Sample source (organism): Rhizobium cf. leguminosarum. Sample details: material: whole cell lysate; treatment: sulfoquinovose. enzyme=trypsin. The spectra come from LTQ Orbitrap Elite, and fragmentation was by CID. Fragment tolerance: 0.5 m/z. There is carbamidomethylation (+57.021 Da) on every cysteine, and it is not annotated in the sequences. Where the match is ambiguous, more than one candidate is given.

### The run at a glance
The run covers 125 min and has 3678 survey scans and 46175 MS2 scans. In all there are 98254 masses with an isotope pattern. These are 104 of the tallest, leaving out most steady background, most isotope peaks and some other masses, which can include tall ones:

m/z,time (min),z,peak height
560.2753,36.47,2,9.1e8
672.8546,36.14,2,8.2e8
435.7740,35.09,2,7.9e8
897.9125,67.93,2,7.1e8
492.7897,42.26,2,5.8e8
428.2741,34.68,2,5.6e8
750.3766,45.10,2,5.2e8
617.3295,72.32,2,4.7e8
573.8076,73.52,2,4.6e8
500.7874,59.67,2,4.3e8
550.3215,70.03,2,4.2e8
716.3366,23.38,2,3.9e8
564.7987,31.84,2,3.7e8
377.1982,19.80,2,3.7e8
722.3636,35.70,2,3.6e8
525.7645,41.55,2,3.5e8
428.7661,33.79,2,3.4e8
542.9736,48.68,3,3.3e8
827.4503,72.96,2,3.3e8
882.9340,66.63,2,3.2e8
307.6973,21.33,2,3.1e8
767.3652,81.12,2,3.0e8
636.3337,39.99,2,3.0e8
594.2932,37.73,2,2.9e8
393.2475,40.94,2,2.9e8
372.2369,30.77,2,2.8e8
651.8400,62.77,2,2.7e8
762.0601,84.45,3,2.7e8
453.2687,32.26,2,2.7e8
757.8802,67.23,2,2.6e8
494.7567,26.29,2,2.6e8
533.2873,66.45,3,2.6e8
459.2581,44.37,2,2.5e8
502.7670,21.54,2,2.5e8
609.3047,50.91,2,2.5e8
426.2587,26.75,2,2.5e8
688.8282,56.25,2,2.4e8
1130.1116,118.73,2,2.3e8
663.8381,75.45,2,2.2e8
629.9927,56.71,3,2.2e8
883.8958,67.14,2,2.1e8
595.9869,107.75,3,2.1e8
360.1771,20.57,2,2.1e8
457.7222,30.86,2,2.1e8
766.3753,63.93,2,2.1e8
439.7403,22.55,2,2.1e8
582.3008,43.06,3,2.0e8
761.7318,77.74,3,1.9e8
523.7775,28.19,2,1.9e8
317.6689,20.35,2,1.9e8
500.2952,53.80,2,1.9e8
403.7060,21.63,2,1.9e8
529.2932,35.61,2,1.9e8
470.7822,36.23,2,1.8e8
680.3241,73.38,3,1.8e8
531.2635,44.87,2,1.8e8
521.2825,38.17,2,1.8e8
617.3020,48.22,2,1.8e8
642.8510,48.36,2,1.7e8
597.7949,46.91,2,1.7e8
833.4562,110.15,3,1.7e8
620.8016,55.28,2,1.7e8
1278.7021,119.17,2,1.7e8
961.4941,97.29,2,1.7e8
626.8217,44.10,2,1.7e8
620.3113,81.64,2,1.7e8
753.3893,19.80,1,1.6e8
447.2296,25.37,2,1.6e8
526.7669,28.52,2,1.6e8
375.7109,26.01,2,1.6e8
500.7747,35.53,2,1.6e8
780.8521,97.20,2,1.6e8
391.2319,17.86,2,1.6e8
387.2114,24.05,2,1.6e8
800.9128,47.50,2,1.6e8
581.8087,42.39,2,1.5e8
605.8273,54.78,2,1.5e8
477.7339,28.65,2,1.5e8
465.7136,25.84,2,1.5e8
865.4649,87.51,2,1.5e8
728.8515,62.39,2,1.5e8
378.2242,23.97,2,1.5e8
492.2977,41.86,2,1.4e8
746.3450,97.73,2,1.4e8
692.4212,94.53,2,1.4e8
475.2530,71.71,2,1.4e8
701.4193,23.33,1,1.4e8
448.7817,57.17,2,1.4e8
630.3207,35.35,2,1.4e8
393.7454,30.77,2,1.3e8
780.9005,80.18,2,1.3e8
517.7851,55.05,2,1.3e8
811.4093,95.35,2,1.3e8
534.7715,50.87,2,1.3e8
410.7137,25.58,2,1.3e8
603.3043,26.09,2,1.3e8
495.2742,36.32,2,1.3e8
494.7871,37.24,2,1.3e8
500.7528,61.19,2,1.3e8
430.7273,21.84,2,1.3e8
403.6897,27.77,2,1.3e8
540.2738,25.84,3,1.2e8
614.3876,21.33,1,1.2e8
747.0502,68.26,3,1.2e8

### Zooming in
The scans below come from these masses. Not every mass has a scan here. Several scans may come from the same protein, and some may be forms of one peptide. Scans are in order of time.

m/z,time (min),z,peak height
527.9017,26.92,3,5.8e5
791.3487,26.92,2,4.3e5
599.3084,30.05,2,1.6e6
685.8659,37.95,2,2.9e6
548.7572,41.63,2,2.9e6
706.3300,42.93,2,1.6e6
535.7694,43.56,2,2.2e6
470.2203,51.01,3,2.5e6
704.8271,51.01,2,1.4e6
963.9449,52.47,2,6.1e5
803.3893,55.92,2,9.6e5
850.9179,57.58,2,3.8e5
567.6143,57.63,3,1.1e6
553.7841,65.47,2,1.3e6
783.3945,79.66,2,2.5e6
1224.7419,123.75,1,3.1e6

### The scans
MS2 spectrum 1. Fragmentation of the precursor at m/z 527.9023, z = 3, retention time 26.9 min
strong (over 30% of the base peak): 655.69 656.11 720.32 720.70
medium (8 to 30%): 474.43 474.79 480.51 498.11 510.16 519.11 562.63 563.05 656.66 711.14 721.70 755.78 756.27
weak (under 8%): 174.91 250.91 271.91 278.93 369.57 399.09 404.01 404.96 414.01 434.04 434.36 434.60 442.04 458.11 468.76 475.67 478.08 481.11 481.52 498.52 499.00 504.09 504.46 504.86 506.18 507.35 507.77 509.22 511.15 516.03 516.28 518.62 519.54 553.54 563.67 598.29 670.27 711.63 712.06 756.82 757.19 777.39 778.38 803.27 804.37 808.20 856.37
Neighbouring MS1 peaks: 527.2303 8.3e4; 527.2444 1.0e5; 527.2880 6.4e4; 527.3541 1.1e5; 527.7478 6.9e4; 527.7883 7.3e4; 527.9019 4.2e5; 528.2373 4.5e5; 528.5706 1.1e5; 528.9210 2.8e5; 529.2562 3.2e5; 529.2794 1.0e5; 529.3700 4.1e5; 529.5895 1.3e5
Peak identities:
y6++ 434.36
y7++ +Q 498.11
y8++ +E 562.63
y9++ +W 655.69
y10++ +E 720.32
y10+++ 480.51
y11++ +A 756.27
b4 458.11
Best hit: AAEWEQEEYDRR
Posterior probability: 0.98
Alternatives: none

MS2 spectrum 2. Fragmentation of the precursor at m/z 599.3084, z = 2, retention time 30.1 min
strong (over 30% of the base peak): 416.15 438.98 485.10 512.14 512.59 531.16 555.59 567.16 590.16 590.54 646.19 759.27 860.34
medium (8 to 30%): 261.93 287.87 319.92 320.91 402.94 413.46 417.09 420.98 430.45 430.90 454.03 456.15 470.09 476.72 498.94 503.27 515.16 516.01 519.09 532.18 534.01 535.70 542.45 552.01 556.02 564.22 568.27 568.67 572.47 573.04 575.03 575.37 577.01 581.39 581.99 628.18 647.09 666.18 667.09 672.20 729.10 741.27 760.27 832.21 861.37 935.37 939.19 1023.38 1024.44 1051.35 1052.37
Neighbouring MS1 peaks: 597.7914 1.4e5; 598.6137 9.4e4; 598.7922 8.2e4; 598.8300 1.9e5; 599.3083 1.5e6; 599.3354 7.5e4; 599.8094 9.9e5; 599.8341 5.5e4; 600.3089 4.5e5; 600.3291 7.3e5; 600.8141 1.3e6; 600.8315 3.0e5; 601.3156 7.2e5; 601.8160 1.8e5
Peak identities:
y3 +LRK 416.15
y4 +D 531.16
y5 +D 646.19
y6 +I 759.27
y7 +T 860.34
y8 +Y 1023.38
y8++ 512.14
y9++ +S 555.59
b4 438.98
b9 1051.35
y5-H2O 628.18
y6-H2O 741.27
b3-H2O 319.92
b4-H2O 420.98
p-H2O++ 590.54
y3 isotope 417.09
y4 isotope 532.18
y5 isotope 647.09
y6 isotope 760.27
y7 isotope 861.37
y8 isotope 1024.44
Best hit: SSYTIDDLRK
Posterior probability: 0.99
Alternatives: none

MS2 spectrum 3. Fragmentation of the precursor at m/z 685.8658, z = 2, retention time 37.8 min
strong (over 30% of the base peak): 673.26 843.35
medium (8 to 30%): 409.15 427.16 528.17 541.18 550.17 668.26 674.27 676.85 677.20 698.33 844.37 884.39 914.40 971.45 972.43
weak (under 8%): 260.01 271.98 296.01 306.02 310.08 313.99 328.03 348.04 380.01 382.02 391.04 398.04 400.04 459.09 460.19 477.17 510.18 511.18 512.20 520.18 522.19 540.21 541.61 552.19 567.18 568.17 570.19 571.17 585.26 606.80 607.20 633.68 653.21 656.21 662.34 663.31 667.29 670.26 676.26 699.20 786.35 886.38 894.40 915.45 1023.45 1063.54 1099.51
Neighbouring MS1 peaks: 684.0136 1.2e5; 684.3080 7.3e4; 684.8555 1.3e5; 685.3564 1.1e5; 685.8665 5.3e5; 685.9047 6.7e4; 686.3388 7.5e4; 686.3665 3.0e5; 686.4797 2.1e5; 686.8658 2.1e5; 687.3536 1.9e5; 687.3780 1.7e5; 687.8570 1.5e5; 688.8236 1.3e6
Peak identities:
y3 +NSK 348.04
y4 +E 477.17
y6 +PV 673.26
y7 +I 786.35
y8 +G 843.35
y9 +A 914.40
y10 +G 971.45
y11 +Q 1099.51
y11++ 550.17
y12++ +L 606.80
b4 400.04
b6 +GA 528.17
b7 +G 585.26
b8 +I 698.33
b10 +PV 894.40
b11 +E 1023.45
y4-H2O 459.09
y4-NH3 460.19
y6-NH3 656.21
y11-H2O++ 541.18
b6-H2O 510.18
b7-H2O 567.18
a8 670.26
p-H2O++ 676.85
y6 isotope 674.27
b8 isotope 699.20
y8 isotope 844.37
y9 isotope 915.45
y10 isotope 972.43
Best hit: TGLQGAGIPVENSK
Posterior probability: 0.99
Alternatives: none

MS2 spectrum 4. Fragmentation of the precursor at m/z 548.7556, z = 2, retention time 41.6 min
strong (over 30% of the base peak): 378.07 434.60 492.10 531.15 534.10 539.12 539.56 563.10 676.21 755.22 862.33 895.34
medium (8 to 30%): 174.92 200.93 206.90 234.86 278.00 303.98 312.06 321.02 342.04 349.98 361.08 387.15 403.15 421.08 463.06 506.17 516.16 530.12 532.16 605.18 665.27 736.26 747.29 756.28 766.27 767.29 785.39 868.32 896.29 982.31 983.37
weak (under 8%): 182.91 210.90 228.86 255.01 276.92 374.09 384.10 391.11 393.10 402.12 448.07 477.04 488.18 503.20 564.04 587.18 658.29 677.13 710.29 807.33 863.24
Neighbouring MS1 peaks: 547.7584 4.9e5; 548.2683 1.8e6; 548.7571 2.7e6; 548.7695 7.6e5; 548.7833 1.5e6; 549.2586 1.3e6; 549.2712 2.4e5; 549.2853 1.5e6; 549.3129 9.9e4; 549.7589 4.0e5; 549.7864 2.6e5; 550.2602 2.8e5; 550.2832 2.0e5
Peak identities:
y1 +R 174.92
y3 +AD 361.08
y4 +M 492.10
y5 +A 563.10
y6 +L 676.21
y7 +A 747.29
y7++ 374.09
y8 +D 862.33
b2 +YA 234.86
b3 +D 349.98
b4 +A 421.08
b5 +L 534.10
b6 +A 605.18
b7 +M 736.26
b8 +A 807.33
y6-H2O 658.29
b4-H2O 403.15
b5-H2O 516.16
b6-H2O 587.18
a2 206.90
a4 393.10
a5 506.17
p-H2O++ 539.56
y5 isotope 564.04
y6 isotope 677.13
y8 isotope 863.24
Best hit: YADALAMADR
Posterior probability: 0.99
Alternatives: none

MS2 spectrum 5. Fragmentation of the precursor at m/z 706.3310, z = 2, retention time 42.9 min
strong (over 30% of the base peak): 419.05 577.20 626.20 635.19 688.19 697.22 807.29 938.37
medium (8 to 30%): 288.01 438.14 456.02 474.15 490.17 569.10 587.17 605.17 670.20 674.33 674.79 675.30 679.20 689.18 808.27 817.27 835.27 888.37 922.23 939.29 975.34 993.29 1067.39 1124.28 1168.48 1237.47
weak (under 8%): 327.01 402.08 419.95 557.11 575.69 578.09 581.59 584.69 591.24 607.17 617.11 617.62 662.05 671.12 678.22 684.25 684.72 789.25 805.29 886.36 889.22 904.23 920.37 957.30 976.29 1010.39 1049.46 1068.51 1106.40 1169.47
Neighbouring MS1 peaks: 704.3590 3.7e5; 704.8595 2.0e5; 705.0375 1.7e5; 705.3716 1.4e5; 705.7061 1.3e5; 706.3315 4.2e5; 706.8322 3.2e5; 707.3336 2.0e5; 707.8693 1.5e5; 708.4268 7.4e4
Peak identities:
y2 +LR 288.01
y3 +M 419.05
y4 +A 490.17
y5 +S 577.20
y7 +TE 807.29
y8 +M 938.37
y9 +E 1067.39
y10 +T 1168.48
y10++ 584.69
y11++ +T 635.19
b5 474.15
b6 +M 605.17
b8 +TE 835.27
b9 +S 922.23
b10 +A 993.29
b11 +M 1124.28
b12 +L 1237.47
y3-NH3 402.08
y7-H2O 789.25
y8-H2O 920.37
y9-H2O 1049.46
y11-H2O++ 626.20
b4-H2O 327.01
b5-H2O 456.02
b6-H2O 587.17
b7-H2O 688.19
b8-H2O 817.27
b9-H2O 904.23
b10-H2O 975.34
b11-H2O 1106.40
a7 678.22
p-H2O++ 697.22
y3 isotope 419.95
y5 isotope 578.09
b7-H2O isotope 689.18
y7 isotope 808.27
y8 isotope 939.29
b10-H2O isotope 976.29
y9 isotope 1068.51
y10 isotope 1169.47
Best hit: AATTEMTESAMLR
Posterior probability: 0.99
Alternatives: none

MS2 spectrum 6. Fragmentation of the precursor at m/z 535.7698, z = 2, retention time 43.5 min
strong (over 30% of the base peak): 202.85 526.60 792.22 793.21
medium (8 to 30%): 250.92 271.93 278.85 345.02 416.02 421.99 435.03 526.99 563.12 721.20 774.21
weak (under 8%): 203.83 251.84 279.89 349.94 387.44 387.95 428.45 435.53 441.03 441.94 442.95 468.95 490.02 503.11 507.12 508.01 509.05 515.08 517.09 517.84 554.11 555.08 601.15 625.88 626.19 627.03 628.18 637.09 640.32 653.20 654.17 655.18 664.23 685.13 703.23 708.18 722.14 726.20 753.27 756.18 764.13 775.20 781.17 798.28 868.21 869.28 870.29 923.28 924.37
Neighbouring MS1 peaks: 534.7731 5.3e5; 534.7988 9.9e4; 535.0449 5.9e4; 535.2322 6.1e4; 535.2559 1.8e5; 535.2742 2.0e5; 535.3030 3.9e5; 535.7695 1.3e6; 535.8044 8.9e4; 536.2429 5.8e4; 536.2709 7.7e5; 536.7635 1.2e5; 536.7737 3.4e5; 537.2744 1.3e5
Peak identities:
y3 +PTK 345.02
y4 +A 416.02
y5 +F 563.12
y6 +T 664.23
y7 +G 721.20
y8 +A 792.22
y9 +M 923.28
b2 +FM 278.85
b3 +A 349.94
b5 +GT 508.01
b7 +FA 726.20
y7-H2O 703.23
y8-H2O 774.21
b5-H2O 490.02
b6-H2O 637.09
b7-H2O 708.18
a2 250.92
p-H2O++ 526.60
b5 isotope 509.05
y7 isotope 722.14
y8 isotope 793.21
Best hit: FMAGTFAPTK
Posterior probability: 0.99
Alternatives: none

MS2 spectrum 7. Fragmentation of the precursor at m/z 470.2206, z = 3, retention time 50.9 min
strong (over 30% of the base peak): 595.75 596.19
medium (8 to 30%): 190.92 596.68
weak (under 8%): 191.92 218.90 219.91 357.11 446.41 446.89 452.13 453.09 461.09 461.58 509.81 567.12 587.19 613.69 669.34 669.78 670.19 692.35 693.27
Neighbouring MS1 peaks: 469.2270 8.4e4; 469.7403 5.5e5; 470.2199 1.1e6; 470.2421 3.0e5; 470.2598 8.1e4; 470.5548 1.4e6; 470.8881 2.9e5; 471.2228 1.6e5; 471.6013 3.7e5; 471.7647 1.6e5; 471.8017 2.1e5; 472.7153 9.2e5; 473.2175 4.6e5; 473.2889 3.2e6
Peak identities:
y7++ 452.13
y10++ +GDD 595.75
y11++ +F 669.78
y11+++ 446.89
b2 +AF 218.90
a2 190.92
Best hit: AFGDDVIDHYTR
Posterior probability: 0.99
Alternatives: none

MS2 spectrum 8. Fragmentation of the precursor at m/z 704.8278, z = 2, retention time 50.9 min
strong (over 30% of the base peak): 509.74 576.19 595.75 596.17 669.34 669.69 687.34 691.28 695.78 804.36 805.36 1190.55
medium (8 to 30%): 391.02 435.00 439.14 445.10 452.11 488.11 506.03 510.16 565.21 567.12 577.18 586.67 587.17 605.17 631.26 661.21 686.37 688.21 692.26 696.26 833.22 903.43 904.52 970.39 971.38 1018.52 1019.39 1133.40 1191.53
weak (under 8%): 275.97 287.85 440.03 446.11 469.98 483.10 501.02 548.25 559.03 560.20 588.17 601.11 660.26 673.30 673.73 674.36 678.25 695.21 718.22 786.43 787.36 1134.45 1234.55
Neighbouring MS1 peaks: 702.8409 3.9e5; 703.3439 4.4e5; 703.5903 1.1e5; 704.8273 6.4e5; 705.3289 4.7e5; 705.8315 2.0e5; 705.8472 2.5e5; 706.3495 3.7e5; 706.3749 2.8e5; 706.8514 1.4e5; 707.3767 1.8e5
The same neutral mass as scan 7, at another charge and at about the same time. The peaks in common include that scan's y7++, y10++ and y11++.
Peak identities:
y3 +YTR 439.14
y4 +H 576.19
y5 +D 691.28
y6 +I 804.36
y7 +V 903.43
y7++ 452.11
y8 +D 1018.52
y8++ 509.74
y10 +GD 1190.55
y10++ 595.75
y11++ +F 669.34
b4 391.02
b5 +D 506.03
b6 +V 605.17
b7 +I 718.22
b8 +D 833.22
b9 +H 970.39
b11 +YT 1234.55
y5-H2O 673.30
y6-H2O 786.43
y11-H2O++ 660.26
b5-H2O 488.11
b6-H2O 587.17
y9++ or b10++ 567.12
y9 or b10 1133.40
p-H2O++ 695.78
y3 isotope 440.03
y4 isotope 577.18
y5 isotope 692.26
y6 isotope 805.36
y7 isotope 904.52
b9 isotope 971.38
y8 isotope 1019.39
y10 isotope 1191.53
Best hit: AFGDDVIDHYTR
Posterior probability: 0.99
Alternatives: none

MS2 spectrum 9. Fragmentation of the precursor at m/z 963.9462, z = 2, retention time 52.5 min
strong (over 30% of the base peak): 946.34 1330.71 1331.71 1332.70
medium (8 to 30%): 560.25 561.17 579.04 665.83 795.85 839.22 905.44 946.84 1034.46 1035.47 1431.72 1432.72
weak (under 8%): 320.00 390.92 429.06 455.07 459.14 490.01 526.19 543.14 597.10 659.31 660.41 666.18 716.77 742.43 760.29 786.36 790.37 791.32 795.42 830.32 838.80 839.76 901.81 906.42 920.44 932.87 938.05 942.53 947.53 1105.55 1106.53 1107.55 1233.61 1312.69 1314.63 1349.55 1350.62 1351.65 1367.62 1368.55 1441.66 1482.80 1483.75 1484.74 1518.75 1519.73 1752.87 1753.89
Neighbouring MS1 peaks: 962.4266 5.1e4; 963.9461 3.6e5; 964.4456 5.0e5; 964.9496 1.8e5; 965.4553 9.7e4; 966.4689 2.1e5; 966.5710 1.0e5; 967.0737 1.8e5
Peak identities:
y4 459.14
y5 +T 560.25
y6 +V 659.31
y7 +M 790.37
y8 +D 905.44
y9 +E 1034.46
y10 +A 1105.55
y11 +Q 1233.61
y12 +P 1330.71
y12++ 665.83
y13 +T 1431.72
y14 +S 1518.75
y15++ +A 795.85
y16++ +S 839.22
y17++ +Y 920.44
b6 597.10
b13 1367.62
b17 1752.87
y12-H2O 1312.69
b13-H2O 1349.55
b13-NH3 1350.62
y6 isotope 660.41
y7 isotope 791.32
y8 isotope 906.42
y12 isotope 1331.71
b13-NH3 isotope 1351.65
y13 isotope 1432.72
y14 isotope 1519.73
b17 isotope 1753.89
Best hit: SYSASTPQAEDMVTGNIR
Posterior probability: 0.99
Alternatives: none

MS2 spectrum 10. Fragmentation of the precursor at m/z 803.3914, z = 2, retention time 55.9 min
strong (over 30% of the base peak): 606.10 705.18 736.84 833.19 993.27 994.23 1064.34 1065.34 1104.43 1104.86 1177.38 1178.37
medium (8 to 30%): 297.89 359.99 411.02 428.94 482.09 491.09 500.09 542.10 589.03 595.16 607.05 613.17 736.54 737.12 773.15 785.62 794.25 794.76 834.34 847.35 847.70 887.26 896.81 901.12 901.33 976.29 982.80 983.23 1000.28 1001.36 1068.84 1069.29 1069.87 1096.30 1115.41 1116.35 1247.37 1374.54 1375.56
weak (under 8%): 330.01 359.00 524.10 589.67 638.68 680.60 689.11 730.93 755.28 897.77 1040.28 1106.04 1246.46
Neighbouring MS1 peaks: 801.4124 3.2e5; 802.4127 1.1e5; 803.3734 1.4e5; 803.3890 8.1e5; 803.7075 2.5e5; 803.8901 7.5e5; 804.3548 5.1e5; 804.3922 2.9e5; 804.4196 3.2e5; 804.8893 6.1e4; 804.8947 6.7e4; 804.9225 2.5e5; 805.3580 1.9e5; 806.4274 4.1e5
Peak identities:
y3 +QGR 359.99
y4 +M 491.09
y5 +D 606.10
y6 +V 705.18
y7 +Q 833.19
y8 +C 993.27
y9 +A 1064.34
y10 +L 1177.38
y10++ 589.67
y11++ +V 638.68
y12++ +T 689.11
b3 +IDT 330.01
b5 +VL 542.10
b6 +A 613.17
b7 +C 773.15
b8 +Q 901.33
b9 +V 1000.28
b10 +D 1115.41
b11 +M 1246.46
b12 +Q 1374.54
y8-NH3 976.29
b4-H2O 411.02
b6-H2O 595.16
b7-H2O 755.28
p-H2O++ 794.25
y5 isotope 607.05
y7 isotope 834.34
y8 isotope 994.23
b9 isotope 1001.36
y9 isotope 1065.34
b10 isotope 1116.35
y10 isotope 1178.37
b12 isotope 1375.56
Best hit: IDTVLACQVDMQGR
Posterior probability: 0.99
Alternatives: none

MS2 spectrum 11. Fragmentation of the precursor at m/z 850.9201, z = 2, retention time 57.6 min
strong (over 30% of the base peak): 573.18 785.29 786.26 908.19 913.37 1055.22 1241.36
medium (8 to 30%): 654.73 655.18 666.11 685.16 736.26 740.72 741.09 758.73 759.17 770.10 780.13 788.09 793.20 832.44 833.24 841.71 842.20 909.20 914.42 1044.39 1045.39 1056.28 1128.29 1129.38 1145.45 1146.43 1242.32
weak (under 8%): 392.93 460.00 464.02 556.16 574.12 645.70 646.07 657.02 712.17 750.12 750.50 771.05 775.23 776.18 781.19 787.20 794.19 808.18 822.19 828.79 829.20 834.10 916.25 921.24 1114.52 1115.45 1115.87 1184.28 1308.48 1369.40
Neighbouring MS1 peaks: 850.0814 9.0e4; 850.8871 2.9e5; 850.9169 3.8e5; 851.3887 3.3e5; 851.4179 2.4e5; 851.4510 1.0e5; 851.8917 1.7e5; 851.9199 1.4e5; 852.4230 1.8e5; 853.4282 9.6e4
Peak identities:
y4 460.00
y5 +L 573.18
y7 +PD 785.29
y8 +K 913.37
y9 +M 1044.39
y10 +T 1145.45
y11 +Y 1308.48
y11++ 654.73
y12++ +D 712.17
y13++ +G 740.72
y14++ +Y 822.19
b4 392.93
b6 +YT 657.02
b7 +M 788.09
b8 +K 916.25
b10 +PD 1128.29
b11 +L 1241.36
y11-H2O++ 645.70
b7-H2O 770.10
p-H2O++ 841.71
y5 isotope 574.12
b7-H2O isotope 771.05
y7 isotope 786.26
y8 isotope 914.42
y9 isotope 1045.39
b10 isotope 1129.38
y10 isotope 1146.43
b11 isotope 1242.32
Best hit: GYGDYTMKPDLATLR
Posterior probability: 0.99
Alternatives: none

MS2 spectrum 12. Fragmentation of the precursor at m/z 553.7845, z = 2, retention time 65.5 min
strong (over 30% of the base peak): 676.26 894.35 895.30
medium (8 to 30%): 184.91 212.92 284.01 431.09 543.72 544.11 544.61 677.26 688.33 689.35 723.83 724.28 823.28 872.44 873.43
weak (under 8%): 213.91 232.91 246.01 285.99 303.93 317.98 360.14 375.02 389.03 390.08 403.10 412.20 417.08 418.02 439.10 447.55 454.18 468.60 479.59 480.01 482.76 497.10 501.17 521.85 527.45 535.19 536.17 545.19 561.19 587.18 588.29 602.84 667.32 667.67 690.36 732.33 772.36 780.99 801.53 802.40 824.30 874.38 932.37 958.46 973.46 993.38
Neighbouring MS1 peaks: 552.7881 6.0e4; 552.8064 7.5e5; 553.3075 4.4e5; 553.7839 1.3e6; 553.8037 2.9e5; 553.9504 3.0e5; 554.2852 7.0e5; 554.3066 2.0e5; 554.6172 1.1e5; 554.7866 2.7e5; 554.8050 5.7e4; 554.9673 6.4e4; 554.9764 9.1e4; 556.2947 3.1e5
Peak identities:
y2 +AR 246.01
y3 +E 375.02
y4 +W 561.19
y5 +D 676.26
y6 +F 823.28
y7 +A 894.35
y8 +V 993.38
b2 +IV 212.92
b3 +A 284.01
b4 +F 431.09
b6 +DW 732.33
b8 +EA 932.37
p-H2O++ 544.61
y5 isotope 677.26
y6 isotope 824.30
y7 isotope 895.30
Best hit: IVAFDWEAR
Posterior probability: 0.99
Alternatives: none

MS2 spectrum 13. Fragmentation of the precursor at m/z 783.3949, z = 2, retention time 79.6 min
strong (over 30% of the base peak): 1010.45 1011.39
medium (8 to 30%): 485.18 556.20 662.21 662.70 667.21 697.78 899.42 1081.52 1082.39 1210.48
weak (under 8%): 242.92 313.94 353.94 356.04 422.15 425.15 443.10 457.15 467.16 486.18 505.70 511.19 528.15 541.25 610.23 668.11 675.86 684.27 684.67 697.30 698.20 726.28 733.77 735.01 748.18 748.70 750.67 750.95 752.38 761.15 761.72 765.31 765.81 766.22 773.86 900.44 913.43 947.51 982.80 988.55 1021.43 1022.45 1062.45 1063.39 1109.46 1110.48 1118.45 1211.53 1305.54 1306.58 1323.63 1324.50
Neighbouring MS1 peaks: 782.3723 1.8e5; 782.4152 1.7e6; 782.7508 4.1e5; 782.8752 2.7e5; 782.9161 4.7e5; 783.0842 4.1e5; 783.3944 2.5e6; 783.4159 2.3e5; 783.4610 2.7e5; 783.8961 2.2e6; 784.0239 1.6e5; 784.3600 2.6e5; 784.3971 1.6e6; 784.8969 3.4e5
Peak identities:
y6 610.23
y7 +G 667.21
y8 +V 766.22
y9 +F 913.43
y10 +P 1010.45
y10++ 505.70
y11 +A 1081.52
y11++ 541.25
y12 +E 1210.48
y13 +L 1323.63
y13++ 662.21
b3 +LEL 356.04
b4 +E 485.18
b5 +A 556.20
b8 +PFV 899.42
y11-H2O 1063.39
b4-H2O 467.16
a5 528.15
b4 isotope 486.18
y7 isotope 668.11
b8 isotope 900.44
y10 isotope 1011.39
y11 isotope 1082.39
y12 isotope 1211.53
y13 isotope 1324.50
Best hit: LELEAPFVGDAYGGK
Posterior probability: 0.99
Alternatives: none

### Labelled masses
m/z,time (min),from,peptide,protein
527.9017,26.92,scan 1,AAEWEQEEYDRR,Glutamine synthetase (A0A2K9Z5M8)
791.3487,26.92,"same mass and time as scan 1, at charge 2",AAEWEQEEYDRR,Glutamine synthetase (A0A2K9Z5M8)
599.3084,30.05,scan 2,SSYTIDDLRK,Glutamine synthetase (A0A2K9Z5M8)
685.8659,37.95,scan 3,TGLQGAGIPVENSK,Glutamine synthetase (A0A2K9Z5M8)
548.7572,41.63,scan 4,YADALAMADR,Glutamine synthetase (A0A2K9Z5M8)
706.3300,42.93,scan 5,AATTEMTESAMLR,Glutamine synthetase (A0A2K9Z5M8)
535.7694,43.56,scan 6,FMAGTFAPTK,Glutamine synthetase (A0A2K9Z5M8)
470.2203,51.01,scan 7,AFGDDVIDHYTR,Glutamine synthetase (A0A2K9Z5M8)
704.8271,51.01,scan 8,AFGDDVIDHYTR,Glutamine synthetase (A0A2K9Z5M8)
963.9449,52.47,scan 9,SYSASTPQAEDMVTGNIR,S-adenosylmethionine-dependent methyltransferase (A0A7Y2W356)
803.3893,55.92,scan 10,IDTVLACQVDMQGR,Glutamine synthetase (A0A2K9Z5M8)
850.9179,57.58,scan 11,GYGDYTMKPDLATLR,Glutamine synthetase (A0A2K9Z5M8)
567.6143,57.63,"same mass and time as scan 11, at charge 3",GYGDYTMKPDLATLR,Glutamine synthetase (A0A2K9Z5M8)
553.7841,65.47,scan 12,IVAFDWEAR,S-adenosylmethionine-dependent methyltransferase (A0A7Y2W356)
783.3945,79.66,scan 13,LELEAPFVGDAYGGK,Glutamine synthetase (A0A2K9Z5M8)
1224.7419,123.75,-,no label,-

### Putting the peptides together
- Scans 1, 2, 3, 4, 5, 6, 7, 8, 10, 11 and 13: 10 peptides of Glutamine synthetase (B5P46_17810, A0A2K9Z5M8, Rhizobium leguminosarum). These scans cover residues 3-12, 19-32, 78-92, 191-204, 218-227, 317-326, 380-394, 405-417 and 419-442 of its 455 residues.
- Scans 9 and 12: 2 peptides of S-adenosylmethionine-dependent methyltransferase (HLI17_00470, A0A7Y2W356, Rhizobium laguerreae). These scans cover residues 55-81 of its 159 residues.